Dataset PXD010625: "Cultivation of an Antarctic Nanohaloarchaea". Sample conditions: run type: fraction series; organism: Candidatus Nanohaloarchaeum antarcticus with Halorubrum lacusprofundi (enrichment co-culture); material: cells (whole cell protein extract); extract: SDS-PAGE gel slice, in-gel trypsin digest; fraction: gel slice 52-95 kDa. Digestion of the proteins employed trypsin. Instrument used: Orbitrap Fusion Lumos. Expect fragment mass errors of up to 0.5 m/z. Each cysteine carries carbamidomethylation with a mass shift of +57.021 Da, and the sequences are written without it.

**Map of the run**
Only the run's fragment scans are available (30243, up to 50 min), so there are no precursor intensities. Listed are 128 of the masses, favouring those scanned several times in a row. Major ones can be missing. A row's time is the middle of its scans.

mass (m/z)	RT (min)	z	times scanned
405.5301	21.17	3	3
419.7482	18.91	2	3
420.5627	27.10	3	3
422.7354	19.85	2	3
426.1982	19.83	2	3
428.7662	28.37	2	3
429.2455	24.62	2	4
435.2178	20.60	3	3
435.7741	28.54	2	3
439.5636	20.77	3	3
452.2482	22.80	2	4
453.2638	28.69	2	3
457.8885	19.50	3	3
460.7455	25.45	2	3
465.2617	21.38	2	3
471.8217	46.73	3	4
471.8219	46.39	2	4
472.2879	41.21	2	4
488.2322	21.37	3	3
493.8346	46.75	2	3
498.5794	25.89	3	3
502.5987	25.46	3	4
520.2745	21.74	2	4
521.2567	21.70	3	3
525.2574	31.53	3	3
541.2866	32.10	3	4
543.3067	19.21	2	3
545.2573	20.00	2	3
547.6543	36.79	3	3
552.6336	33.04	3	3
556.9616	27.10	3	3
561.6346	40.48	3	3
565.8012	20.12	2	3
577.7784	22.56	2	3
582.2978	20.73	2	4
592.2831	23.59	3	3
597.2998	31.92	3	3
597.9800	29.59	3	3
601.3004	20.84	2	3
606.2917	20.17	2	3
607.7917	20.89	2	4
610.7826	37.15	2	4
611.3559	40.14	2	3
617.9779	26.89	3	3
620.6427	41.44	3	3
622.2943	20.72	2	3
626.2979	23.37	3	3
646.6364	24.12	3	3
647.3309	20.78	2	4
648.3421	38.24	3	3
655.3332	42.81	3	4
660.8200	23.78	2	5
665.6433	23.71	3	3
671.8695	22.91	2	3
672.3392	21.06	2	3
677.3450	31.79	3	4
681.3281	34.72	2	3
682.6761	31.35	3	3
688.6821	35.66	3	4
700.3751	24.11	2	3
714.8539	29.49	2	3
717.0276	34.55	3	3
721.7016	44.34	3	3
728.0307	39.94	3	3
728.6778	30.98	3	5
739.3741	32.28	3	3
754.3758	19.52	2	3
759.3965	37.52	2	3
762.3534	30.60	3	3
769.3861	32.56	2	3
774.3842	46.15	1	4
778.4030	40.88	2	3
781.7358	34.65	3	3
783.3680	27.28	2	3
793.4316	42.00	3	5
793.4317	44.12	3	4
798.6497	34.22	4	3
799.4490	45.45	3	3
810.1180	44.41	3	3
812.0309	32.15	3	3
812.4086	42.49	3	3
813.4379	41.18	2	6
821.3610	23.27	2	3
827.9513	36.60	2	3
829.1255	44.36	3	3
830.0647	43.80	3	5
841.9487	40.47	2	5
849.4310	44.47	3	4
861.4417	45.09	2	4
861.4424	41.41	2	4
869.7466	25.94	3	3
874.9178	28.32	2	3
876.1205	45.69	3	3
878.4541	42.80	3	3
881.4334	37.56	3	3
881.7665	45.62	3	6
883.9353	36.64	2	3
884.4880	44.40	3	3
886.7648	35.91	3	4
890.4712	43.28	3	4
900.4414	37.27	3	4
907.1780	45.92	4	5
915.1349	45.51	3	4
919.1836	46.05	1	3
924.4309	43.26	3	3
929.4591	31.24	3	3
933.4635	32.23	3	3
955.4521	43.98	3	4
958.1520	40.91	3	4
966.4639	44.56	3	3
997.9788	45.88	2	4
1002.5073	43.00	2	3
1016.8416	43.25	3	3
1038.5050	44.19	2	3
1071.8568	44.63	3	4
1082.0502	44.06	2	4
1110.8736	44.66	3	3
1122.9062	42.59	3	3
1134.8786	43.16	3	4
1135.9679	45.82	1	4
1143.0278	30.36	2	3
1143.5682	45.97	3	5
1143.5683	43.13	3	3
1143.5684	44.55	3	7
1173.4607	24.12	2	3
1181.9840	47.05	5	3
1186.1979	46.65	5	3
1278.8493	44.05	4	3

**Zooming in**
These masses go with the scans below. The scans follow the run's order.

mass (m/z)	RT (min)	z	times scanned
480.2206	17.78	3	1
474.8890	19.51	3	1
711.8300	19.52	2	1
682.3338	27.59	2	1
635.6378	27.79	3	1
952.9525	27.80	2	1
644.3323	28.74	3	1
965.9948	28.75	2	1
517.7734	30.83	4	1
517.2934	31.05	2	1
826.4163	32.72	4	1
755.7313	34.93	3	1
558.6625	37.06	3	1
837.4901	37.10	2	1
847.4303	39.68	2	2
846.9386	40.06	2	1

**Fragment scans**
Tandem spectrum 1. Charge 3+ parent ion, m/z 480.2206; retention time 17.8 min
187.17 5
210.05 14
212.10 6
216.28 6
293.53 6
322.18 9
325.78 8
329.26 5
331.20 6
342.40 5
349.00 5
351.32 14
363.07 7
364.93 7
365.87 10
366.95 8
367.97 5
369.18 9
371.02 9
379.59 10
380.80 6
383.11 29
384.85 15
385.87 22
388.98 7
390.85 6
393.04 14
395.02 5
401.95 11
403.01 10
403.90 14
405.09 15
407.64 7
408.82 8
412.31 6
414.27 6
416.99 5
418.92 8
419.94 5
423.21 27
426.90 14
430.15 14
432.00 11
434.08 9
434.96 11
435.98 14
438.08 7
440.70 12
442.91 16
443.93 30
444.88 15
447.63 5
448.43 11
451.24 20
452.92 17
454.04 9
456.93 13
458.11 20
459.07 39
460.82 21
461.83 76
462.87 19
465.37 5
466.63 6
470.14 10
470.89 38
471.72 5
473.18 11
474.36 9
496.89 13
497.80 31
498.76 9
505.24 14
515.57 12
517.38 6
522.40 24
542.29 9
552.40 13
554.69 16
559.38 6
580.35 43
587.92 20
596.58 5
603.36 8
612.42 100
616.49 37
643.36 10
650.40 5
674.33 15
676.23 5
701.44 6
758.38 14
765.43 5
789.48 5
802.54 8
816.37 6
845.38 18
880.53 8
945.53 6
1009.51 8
First choice: SKDVEDDKEAM(+15.99)R
Conf.: confident, 99%
Identified fragments:
ion	m/z
y10 2+	612.42
b8 2+	459.07
y6 2+	383.11
y4	522.40
y9 2+	554.69
b6	674.33
y8 2+ or y4-NH3	505.24
b4	430.15
y3	393.04
y7 2+	440.70
b5-NH3	542.29
y2	322.18
y8	1009.51
y7	880.53
b3	331.20
b4-H2O	412.31
b2	216.28
b7	789.48
y5	650.40
y11 2+	676.23
y6	765.43

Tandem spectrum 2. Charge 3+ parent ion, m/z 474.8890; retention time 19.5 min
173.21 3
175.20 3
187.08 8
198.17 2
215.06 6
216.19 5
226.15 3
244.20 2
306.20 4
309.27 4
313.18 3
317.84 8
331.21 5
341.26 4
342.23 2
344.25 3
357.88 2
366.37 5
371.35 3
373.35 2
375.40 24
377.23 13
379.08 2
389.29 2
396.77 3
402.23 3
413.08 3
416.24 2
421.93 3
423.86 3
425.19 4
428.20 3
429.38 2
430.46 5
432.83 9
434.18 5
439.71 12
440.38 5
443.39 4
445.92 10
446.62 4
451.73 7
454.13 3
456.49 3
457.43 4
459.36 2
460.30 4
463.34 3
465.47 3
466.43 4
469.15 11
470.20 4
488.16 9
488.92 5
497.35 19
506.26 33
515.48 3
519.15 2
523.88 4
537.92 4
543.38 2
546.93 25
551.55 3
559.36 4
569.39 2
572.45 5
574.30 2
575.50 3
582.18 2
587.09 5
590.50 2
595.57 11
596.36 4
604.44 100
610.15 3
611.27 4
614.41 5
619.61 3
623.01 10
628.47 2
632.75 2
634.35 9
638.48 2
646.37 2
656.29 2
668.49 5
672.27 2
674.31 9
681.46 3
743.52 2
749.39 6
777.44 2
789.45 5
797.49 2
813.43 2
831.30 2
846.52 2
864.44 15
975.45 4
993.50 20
Against scan 1, the neutral mass is about 15.99 Da lighter. Recurring here: that scan's b3 and b6. Moved by the same mass: scan 1's y2 to 306.20, y3 to 377.23, y4 to 506.26, y5 to 634.35, y6 to 749.39.
First choice: SKDVEDDKEAMR
Conf.: confident, 99%
Identified fragments:
ion	m/z
y10 2+	604.44
y4	506.26
y9 2+	546.93
y6 2+	375.40
y8	993.50
y8 2+	497.35
y7	864.44
y3	377.23
parent-H2O 3+	469.15
y11 3+	445.92
y5	634.35
y4-H2O or y8-H2O 2+	488.16
b6	674.31
y7 2+	432.83
y6	749.39
b3	331.21
y2	306.20
y1	175.20
b3-H2O	313.18
b2-H2O	198.17

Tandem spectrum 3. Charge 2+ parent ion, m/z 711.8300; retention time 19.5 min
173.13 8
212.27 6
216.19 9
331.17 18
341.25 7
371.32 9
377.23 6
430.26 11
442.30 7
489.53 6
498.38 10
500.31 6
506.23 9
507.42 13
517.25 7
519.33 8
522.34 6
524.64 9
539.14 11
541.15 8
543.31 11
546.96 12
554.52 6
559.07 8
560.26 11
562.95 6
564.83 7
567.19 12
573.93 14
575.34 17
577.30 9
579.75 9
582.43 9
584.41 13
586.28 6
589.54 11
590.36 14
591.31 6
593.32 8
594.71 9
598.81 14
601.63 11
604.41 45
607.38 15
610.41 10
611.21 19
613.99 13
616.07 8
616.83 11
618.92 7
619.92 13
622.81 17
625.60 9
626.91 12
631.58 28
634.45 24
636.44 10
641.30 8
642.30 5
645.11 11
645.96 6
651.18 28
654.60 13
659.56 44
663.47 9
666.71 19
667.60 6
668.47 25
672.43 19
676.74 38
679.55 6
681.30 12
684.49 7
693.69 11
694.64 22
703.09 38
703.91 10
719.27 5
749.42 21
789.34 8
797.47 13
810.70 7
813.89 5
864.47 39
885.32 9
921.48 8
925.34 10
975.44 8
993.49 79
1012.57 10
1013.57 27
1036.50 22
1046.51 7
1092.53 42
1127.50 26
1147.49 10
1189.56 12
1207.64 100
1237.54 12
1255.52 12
Same neutral mass as scan 2, at another charge and at about the same time. The peaks in common include scan 2's y3, y4, y5, y6, y7, y8, y9 2+ and y10 2+.
First choice: SKDVEDDKEAMR
Conf.: confident, 99%
Identified fragments:
ion	m/z
y10	1207.64
y8	993.49
y10 2+	604.41
y11-H2O 2+	659.56
y9	1092.53
y7	864.47
parent-H2O 2+	703.09
y11 2+	668.47
y5	634.45
y6	749.42
b3	331.17
y10-H2O	1189.56
y9 2+	546.96
b4	430.26
b2	216.19
y4	506.23
b7	789.34
y8-H2O	975.44
b9	1046.51
y3	377.23

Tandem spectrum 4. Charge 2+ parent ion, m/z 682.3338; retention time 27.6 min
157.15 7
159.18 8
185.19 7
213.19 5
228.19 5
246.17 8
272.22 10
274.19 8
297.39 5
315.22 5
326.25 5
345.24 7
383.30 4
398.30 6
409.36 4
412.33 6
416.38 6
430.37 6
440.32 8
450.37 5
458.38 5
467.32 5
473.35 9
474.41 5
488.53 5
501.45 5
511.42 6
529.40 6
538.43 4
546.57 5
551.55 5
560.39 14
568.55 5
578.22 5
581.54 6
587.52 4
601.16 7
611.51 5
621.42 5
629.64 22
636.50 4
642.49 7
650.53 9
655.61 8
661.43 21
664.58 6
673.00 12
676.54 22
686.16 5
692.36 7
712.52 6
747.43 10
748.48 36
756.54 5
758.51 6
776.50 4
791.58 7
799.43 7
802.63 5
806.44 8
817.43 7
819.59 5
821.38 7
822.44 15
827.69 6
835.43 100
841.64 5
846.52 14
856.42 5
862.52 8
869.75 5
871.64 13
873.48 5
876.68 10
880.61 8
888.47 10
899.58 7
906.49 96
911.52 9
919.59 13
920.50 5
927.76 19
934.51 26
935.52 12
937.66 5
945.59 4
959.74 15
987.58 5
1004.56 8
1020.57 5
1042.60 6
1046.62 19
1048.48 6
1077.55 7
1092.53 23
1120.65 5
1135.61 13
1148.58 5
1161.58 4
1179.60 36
First choice: ALSWASSTSSNPR
Conf.: confident, 99%
Identified fragments:
ion	m/z
y8	835.43
y9	906.49
y7	748.48
y11	1179.60
y10 or b11	1092.53
y6	661.43
y5	560.39
b3 or y2	272.22
y9-H2O	888.47
y4	473.35
b4-H2O	440.32
Imm-W	159.18
y8-H2O	817.43
b2	185.19
b5	529.40
a4	430.37
b9-H2O	873.48
b4	458.38
a8	776.50

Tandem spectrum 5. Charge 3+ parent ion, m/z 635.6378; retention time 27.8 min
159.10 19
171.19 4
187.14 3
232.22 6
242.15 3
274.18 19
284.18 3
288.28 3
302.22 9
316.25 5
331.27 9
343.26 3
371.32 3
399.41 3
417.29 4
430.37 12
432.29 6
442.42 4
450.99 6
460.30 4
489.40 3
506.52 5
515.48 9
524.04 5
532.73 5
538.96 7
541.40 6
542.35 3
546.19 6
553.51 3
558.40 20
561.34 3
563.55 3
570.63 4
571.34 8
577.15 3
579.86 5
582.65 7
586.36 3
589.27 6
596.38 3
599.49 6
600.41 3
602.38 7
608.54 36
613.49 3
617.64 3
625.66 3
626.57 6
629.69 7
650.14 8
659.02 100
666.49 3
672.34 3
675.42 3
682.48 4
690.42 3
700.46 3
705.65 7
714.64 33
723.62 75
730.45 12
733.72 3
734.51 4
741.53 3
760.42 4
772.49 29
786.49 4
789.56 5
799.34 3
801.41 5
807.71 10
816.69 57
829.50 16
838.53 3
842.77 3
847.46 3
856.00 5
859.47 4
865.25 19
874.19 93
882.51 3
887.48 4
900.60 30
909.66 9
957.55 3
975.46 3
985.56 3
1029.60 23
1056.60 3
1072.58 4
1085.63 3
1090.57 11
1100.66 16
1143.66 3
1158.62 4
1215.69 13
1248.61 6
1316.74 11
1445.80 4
First choice: SADWETGEEKDVQVVGR
Conf.: confident, 99%
Identified fragments:
ion	m/z
y12 2+	659.02
y15 2+	874.19
y13 2+	723.62
y14 2+	816.69
y11 2+	608.54
y13-H2O 2+	714.64
y8	900.60
y7	772.49
y9	1029.60
y5	558.40
b3	274.18
y11	1215.69
y4	430.37
y12	1316.74
y14-H2O 2+	807.71
y9 2+	515.48
y16 2+	909.66
y3	331.27
y5-NH3	541.40
b11	1248.61
b5	589.27
y2	232.22
y8 2+	450.99
y10 2+	579.86
b4	460.30
y13	1445.80
y10	1158.62
b6-H2O	672.34
b6	690.42
y5-NH3 iso1	542.35

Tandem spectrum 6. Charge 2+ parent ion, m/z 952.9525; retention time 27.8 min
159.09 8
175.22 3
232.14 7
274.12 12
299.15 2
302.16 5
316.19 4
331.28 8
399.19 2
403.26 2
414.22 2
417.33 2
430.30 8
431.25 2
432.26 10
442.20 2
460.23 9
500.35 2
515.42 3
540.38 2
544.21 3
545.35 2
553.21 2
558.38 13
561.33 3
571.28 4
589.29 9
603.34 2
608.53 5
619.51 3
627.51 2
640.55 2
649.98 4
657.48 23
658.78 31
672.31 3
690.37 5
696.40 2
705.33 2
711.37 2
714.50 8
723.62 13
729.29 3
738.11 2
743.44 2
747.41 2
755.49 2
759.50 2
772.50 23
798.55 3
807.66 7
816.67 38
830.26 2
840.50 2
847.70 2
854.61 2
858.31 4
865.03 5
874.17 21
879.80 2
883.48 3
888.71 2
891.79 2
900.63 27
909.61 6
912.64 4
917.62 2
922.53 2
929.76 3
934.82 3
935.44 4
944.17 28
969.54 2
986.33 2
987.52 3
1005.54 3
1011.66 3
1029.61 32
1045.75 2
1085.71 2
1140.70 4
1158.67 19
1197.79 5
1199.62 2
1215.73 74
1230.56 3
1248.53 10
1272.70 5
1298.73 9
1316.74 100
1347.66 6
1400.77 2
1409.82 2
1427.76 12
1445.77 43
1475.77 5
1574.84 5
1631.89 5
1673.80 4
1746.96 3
The same neutral mass as scan 5, at another charge and at about the same time. Recurring here: that scan's y11 2+, y12, y12 2+, y13, y13 2+, y14 2+, y15 2+ and y16 2+.
First choice: SADWETGEEKDVQVVGR
Conf.: confident, 99%
Identified fragments:
ion	m/z
y12	1316.74
y11	1215.73
y13	1445.77
y14 2+	816.67
y9	1029.61
y12 2+	658.78
parent-H2O 2+	944.17
y8	900.63
y7	772.50
y6	657.48
y15 2+	874.17
y10	1158.67
y13 2+	723.62
y5	558.38
b3	274.12
y13-H2O	1427.76
b11	1248.53
a4	432.26
b5	589.29
y12-H2O	1298.73
b4	460.23
y4	430.30
y3	331.28
y2	232.14
y16 2+	909.61
b12	1347.66
y11 2+	608.53
y14	1631.89
b6	690.37
y11-H2O	1197.79
b14	1574.84
b13	1475.77
b15	1673.80
b8-H2O	858.31
b5-H2O	571.28
y10-H2O	1140.70
b7-H2O	729.29
b6-H2O	672.31
y9-H2O	1011.66
y15	1746.96
y1	175.22
b11-H2O	1230.56
y9 2+	515.42
a5	561.33
y8-NH3	883.48
b9	1005.54
b9-H2O	987.52
b4-H2O	442.20
y4 iso1	431.25
b7	747.41
y7-NH3	755.49
y5-H2O	540.38

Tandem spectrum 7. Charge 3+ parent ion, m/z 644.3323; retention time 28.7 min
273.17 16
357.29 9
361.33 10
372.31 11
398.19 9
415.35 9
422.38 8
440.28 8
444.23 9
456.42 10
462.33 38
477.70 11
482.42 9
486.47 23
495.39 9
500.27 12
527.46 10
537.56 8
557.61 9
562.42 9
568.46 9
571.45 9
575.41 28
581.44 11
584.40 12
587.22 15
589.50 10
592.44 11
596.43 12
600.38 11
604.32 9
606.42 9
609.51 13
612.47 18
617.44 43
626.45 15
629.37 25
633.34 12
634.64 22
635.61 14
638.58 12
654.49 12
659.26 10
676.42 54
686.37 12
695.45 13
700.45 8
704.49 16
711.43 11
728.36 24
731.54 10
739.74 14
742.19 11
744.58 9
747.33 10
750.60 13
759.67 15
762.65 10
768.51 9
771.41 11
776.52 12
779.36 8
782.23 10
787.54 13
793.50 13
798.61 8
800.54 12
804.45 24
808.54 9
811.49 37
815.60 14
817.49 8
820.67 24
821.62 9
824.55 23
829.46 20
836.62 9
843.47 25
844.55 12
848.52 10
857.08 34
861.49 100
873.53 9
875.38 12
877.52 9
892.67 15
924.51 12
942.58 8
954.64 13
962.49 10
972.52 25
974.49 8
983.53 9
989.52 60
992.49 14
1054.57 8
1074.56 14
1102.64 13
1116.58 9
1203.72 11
First choice: SGQVQEVTIQGQTITGER
Conf.: confident, 99%
Identified fragments:
ion	m/z
y8	861.49
y9	989.52
y6	676.42
y4	462.33
b8-H2O	811.49
y5	575.41
y8-H2O	843.47
b6	629.37
b7	728.36
y7	804.45
b8	829.46
b3	273.17
y10	1102.64
y8-H2O iso1	844.55
b5	500.27
b4	372.31
y11	1203.72
y3	361.33
y9 2+	495.39
y4-H2O	444.23
b9	942.58

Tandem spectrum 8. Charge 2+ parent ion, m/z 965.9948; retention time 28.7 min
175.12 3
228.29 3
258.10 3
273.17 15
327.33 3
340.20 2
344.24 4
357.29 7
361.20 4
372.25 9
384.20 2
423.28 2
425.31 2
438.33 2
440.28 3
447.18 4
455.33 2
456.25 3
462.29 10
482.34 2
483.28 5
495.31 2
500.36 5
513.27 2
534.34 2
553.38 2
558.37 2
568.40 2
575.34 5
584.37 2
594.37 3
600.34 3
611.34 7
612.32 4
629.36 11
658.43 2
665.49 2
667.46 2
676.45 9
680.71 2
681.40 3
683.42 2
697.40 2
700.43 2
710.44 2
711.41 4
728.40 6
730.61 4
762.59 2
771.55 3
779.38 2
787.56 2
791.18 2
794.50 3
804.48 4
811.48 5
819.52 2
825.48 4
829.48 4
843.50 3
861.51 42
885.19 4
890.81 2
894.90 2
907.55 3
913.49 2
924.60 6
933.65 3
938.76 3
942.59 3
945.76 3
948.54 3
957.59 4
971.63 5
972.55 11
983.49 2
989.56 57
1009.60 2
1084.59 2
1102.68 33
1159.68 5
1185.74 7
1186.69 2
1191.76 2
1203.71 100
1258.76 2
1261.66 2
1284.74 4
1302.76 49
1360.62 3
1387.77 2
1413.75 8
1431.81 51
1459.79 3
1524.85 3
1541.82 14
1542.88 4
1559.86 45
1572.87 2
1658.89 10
Same neutral mass as scan 7, at another charge and at about the same time. Shared peaks include that scan's y4, y5, y6, y7, y8, y9, y10 and y11.
First choice: SGQVQEVTIQGQTITGER
Conf.: confident, 99%
Identified fragments:
ion	m/z
y11	1203.71
y9	989.56
y13	1431.81
y12	1302.76
y14	1559.86
y8	861.51
y10	1102.68
b3	273.17
y14-H2O	1541.82
y9-NH3	972.55
b6	629.36
y4	462.29
y15	1658.89
y6	676.45
b4	372.25
y13-H2O	1413.75
b6-H2O	611.34
y11-H2O	1185.74
b9-H2O	924.60
b7	728.40
b8-H2O	811.48
y5	575.34
b5	500.36
b5-NH3	483.28
y9-H2O	971.63
y7	804.48
b8	829.48
y3	361.20
b7-NH3	711.41
y12-H2O	1284.74
b9	942.59
y8-H2O	843.50
y1	175.12
a7	700.43
b7-H2O	710.44
y10-H2O	1084.59
b5-H2O	482.34

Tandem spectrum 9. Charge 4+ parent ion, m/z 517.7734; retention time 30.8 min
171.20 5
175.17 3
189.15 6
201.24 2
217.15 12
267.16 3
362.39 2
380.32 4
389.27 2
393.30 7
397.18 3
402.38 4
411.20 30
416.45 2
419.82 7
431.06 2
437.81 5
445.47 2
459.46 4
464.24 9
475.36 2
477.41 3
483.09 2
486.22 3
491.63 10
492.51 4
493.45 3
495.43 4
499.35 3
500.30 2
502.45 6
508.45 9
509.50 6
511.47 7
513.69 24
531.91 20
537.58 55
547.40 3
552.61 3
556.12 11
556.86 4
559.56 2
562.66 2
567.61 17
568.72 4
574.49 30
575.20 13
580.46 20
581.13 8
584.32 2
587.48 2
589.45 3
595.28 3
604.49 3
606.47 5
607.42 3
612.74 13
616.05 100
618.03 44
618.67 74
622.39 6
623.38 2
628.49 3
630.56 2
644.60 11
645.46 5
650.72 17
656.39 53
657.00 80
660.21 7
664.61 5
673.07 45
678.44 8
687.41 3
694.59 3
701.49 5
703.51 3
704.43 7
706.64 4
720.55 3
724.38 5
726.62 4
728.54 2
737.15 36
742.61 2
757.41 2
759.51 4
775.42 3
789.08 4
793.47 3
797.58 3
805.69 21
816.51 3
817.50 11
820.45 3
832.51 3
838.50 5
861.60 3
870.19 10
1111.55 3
First choice: TDIEHKNPALRDWVAFR
Conf.: confident, 99%
Identified fragments:
ion	m/z
y10 2+	616.05
y13 3+	537.58
y16 3+	656.39
y11 2+	673.07
y15 3+	618.03
y12 2+	737.15
y10 3+	411.20
y14-H2O 3+	574.49
parent-H2O 4+	513.69
y13 2+	805.69
y14 3+	580.46
y8 2+	531.91
y9 2+	567.61
b2	217.15
y12 3+	491.63
y14 2+	870.19
b12 3+	464.24
y5	678.44
y3	393.30
b6	724.38
y6	793.47
y1	175.17

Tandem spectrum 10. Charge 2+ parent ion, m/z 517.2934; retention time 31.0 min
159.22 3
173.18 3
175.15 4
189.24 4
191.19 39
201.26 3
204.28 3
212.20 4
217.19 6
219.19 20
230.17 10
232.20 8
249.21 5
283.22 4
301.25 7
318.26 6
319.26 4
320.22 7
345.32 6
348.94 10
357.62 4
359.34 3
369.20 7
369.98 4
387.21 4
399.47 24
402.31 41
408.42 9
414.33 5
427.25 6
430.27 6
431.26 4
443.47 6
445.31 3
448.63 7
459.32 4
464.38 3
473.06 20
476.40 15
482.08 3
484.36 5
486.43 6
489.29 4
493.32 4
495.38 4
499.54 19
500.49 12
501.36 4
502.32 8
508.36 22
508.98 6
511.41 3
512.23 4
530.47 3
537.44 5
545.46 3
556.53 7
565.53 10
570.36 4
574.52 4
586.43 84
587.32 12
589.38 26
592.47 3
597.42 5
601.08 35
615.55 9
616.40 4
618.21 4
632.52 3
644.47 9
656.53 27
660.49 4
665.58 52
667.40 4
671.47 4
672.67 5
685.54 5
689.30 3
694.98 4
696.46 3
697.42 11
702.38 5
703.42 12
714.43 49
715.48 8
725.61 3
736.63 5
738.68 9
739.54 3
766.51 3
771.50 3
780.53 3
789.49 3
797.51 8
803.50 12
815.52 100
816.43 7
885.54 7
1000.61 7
First choice: AFTQALGIGR
Conf.: confident, 99%
Identified fragments:
ion	m/z
y8	815.52
y6	586.43
y7	714.43
y4	402.31
a2	191.19
y8-H2O 2+	399.47
parent-H2O 2+	508.36
b2	219.19
y9-H2O 2+	473.06
y6 iso1	587.32
y7-NH3	697.42
y8 2+	408.42
y7 iso1	715.48
y2	232.20
b5-NH3	502.32
y8-H2O	797.51
y8 iso1	816.43
b3	320.22
b4-H2O	430.27
y3	345.32
y1	175.15
b7-H2O	671.47

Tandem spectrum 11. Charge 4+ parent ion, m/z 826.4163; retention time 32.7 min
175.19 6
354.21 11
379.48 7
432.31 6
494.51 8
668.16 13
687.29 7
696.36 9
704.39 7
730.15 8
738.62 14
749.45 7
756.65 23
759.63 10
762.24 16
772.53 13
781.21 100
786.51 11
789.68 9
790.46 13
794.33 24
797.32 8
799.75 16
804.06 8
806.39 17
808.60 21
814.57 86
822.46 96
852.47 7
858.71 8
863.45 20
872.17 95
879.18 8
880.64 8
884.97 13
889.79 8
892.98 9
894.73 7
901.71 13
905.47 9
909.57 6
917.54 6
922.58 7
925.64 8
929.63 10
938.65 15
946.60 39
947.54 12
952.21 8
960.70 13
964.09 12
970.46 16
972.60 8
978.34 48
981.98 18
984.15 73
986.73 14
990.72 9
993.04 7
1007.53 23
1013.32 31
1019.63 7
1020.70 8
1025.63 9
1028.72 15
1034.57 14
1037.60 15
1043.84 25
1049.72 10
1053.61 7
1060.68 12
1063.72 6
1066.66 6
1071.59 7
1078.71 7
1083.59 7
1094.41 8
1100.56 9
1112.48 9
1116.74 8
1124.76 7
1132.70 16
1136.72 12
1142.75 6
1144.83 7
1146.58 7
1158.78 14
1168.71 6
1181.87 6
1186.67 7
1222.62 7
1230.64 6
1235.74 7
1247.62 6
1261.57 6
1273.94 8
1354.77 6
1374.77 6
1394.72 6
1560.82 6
First choice: (+42.01)-SHSPSLPDRPRLELDPEMSETERLEAIR
Conf.: probable, 95%
Identified fragments:
ion	m/z
y13 2+	781.21
b15 2+	872.17
b14 2+	814.57
y25 3+	984.15
y26 3+	1013.32
b27 3+	1043.84
b8	863.45
y8-NH3	970.46
y19 3+	762.24
b20 2+	1158.78
b23 3+	901.71
y11 2+	668.16
y22 3+	884.97
b3	354.21
b22 2+	1273.94
y18 2+ or b19 2+	1094.41
y8 2+	494.51
y10-NH3	1186.67
y6 2+	379.48
b9	1019.63
y19 2+	1142.75
y1	175.19
b8 2+	432.31
y13	1560.82

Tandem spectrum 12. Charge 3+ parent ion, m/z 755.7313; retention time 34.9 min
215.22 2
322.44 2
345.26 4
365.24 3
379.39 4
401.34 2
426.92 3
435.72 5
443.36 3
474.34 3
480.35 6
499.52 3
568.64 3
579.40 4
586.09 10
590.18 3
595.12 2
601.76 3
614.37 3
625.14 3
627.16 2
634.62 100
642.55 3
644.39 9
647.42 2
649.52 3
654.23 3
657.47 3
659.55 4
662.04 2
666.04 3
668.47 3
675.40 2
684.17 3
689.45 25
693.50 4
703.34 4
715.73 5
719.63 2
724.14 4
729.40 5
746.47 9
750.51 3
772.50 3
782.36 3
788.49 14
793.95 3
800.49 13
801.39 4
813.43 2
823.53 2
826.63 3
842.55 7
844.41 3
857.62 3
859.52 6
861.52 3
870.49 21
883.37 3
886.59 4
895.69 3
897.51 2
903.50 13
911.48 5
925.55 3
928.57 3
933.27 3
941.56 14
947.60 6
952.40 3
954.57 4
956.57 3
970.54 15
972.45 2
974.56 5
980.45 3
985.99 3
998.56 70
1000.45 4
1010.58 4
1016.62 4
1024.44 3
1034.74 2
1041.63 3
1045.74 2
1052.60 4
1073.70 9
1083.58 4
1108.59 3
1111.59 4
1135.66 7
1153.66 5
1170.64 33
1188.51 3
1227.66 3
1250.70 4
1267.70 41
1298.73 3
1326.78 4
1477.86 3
First choice: TRCPELIQPPGLDVPQAAFR
Conf.: confident, 99%
Identified fragments:
ion	m/z
y12 2+	634.62
b8	998.56
y12	1267.70
y11	1170.64
y6	689.45
b7	870.49
a8	970.54
y7	788.49
y8	903.50
y11 2+	586.09
y10	1073.70
b5	644.39
y9	1016.62
b13	1477.86

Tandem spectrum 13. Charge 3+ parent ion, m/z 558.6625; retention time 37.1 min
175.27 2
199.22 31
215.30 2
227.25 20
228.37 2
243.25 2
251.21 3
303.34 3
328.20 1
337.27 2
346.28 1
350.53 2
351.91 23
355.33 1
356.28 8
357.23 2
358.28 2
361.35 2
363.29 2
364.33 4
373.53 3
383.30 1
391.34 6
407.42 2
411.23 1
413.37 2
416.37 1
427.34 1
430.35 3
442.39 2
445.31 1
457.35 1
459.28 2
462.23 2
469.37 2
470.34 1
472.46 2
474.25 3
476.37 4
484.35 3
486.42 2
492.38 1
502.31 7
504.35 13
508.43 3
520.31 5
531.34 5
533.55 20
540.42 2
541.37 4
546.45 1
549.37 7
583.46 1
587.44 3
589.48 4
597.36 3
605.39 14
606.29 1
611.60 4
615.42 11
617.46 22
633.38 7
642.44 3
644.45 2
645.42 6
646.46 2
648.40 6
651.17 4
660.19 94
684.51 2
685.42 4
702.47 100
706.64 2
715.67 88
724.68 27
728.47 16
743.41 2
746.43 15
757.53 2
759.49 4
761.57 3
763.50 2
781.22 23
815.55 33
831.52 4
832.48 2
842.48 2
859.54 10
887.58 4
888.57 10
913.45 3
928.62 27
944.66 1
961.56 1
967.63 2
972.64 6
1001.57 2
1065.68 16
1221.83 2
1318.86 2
First choice: LLEPGVHLIPPFVSR
Conf.: confident, 99%
Identified fragments:
ion	m/z
y6	702.47
y12 2+	660.19
y13-H2O 2+	715.67
y7	815.55
a2	199.22
y8	928.62
y13 2+	724.68
y6 2+	351.91
y14 2+	781.22
y9 2+	533.55
b2	227.25
y9	1065.68
b7-H2O	728.47
b7	746.43
y5	605.39
b8	859.54
b3	356.28
b12-H2O 2+	648.40
b9	972.64
y11 2+	611.60
y6-NH3	685.42
b8 2+	430.35
y4	508.43
y5-H2O	587.44
y5 2+	303.34
b3 iso1	357.23
y6-H2O	684.51
y12	1318.86
y5 iso1	606.29

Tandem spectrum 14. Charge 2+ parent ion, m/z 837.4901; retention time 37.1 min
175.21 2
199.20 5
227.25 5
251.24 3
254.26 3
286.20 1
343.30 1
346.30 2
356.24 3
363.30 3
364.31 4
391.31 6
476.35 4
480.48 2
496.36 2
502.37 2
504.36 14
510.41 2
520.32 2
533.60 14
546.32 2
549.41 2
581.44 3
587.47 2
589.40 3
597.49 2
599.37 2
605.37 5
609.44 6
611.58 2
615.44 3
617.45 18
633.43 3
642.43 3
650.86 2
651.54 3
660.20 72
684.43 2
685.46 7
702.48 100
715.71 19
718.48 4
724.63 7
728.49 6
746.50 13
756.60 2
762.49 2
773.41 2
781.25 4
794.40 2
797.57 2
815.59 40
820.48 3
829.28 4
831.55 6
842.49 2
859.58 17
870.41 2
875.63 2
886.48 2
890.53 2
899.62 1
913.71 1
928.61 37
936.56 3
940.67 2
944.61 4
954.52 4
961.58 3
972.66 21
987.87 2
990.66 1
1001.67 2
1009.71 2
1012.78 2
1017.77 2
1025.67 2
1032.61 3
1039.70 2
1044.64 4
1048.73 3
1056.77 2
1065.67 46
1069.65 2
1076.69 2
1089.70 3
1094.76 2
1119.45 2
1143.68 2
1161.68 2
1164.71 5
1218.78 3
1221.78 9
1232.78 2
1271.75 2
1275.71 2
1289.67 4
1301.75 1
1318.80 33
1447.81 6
Same neutral mass as scan 13, in a different charge state and at about the same time. The peaks in common include that scan's y6, y7, y8, y9, y9 2+, y12, y12 2+ and y13 2+.
First choice: LLEPGVHLIPPFVSR
Conf.: confident, 99%
Identified fragments:
ion	m/z
y6	702.48
y12 2+	660.20
y9	1065.67
y7	815.59
y8	928.61
y12	1318.80
b9	972.66
y13-H2O 2+	715.71
b8	859.58
y9 2+	533.60
b7	746.50
y11	1221.78
y13 2+	724.63
y6-NH3	685.46
b7-H2O	728.49
y13	1447.81
a8	831.55
b6	609.44
a2	199.20
b2	227.25
y5	605.37
y10	1164.71
a9	944.61
a7	718.48
a6	581.44
b3	356.24
y9-NH3	1048.73
y7-H2O	797.57
y1	175.21

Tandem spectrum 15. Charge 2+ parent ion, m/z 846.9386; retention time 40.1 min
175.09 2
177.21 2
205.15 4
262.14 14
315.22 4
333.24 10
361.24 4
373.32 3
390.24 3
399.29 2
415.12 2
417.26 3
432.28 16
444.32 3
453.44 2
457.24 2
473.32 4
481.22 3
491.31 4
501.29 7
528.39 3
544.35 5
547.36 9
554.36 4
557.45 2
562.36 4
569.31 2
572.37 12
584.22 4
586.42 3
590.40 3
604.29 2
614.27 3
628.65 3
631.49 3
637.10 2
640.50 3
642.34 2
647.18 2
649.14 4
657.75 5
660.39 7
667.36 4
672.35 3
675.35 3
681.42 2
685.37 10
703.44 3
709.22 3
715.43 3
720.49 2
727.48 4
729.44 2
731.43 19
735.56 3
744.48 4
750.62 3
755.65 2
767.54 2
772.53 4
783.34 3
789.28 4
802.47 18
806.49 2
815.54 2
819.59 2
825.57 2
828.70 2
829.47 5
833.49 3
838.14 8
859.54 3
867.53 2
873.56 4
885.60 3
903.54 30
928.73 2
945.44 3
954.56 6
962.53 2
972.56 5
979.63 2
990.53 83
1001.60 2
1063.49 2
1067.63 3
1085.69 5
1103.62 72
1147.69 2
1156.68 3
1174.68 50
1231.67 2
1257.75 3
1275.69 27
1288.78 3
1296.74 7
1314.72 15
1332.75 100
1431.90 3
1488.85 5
First choice: GFGVGTALSTAALDWAR
Conf.: confident, 99%
Identified fragments:
ion	m/z
y13	1332.75
y9	990.53
y10	1103.62
y11	1174.68
y8	903.54
y12	1275.69
y6	731.43
y7	802.47
y3	432.28
y13-H2O	1314.72
b3	262.14
b7-H2O	572.37
a4	333.24
b8-H2O	685.37
y4	547.36
y5	660.39
b6-H2O	501.29
y15	1488.85
y9-H2O	972.56
y10-H2O	1085.69
b9-H2O	772.53
b4	361.24
b2	205.15
b10-H2O	873.56
a7	562.36
a6	491.31
y8-H2O	885.60
b7	590.40
a5	390.24
y12-H2O	1257.75
y14	1431.90
y11-H2O	1156.68
b8	703.44
y1	175.09
a2	177.21
y5-H2O	642.34
b11	962.53

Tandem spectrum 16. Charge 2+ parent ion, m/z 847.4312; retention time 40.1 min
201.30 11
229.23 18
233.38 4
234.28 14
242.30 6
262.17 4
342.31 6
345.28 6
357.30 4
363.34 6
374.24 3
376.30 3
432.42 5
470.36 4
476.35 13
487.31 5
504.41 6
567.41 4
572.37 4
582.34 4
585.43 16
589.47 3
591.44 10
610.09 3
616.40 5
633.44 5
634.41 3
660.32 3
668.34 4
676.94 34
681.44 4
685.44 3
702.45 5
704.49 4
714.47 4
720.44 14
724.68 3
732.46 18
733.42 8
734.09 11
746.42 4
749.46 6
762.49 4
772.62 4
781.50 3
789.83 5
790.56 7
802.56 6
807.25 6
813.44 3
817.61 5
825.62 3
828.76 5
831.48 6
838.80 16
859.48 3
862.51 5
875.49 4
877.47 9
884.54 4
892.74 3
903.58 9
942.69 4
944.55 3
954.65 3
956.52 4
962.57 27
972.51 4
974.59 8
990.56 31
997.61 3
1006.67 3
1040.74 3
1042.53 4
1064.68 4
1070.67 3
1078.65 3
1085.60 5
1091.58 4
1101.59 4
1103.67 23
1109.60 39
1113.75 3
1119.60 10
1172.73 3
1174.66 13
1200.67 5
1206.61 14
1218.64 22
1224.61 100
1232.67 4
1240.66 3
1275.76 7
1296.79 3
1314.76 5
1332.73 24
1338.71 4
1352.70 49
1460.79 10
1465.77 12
First choice: GFGVGTALSTAALDWAR as its M+1 isotope
Conf.: probable, 90%
Identified fragments:
ion	m/z
y9	990.56
b11	962.57
y13	1332.73
y10	1103.67
y2-NH3	229.23
parent-NH3 2+	838.80
a3	234.28
y11	1174.66
y8	903.58
y12	1275.76
b9	790.56
y7	802.56
y10-H2O	1085.60
y13-H2O	1314.76
y3	432.42
y9-H2O	972.51
y6-NH3	714.47
b7-H2O	572.37
a9	762.49
b3	262.17
b8-H2O	685.44
y5	660.32
b11-H2O	944.55

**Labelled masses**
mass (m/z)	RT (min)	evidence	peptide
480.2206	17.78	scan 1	SKDVEDDKEAM(+15.99)R
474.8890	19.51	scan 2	SKDVEDDKEAMR
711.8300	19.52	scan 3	SKDVEDDKEAMR
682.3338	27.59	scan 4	ALSWASSTSSNPR
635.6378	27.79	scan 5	SADWETGEEKDVQVVGR
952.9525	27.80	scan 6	SADWETGEEKDVQVVGR
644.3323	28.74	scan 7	SGQVQEVTIQGQTITGER
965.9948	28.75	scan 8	SGQVQEVTIQGQTITGER
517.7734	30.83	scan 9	TDIEHKNPALRDWVAFR
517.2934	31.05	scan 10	AFTQALGIGR
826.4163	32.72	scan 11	(+42.01)-SHSPSLPDRPRLELDPEMSETERLEAIR
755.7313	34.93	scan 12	TRCPELIQPPGLDVPQAAFR
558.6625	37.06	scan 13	LLEPGVHLIPPFVSR
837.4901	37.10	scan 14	LLEPGVHLIPPFVSR
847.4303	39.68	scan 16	GFGVGTALSTAALDWAR as its M+1 isotope
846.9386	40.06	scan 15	GFGVGTALSTAALDWAR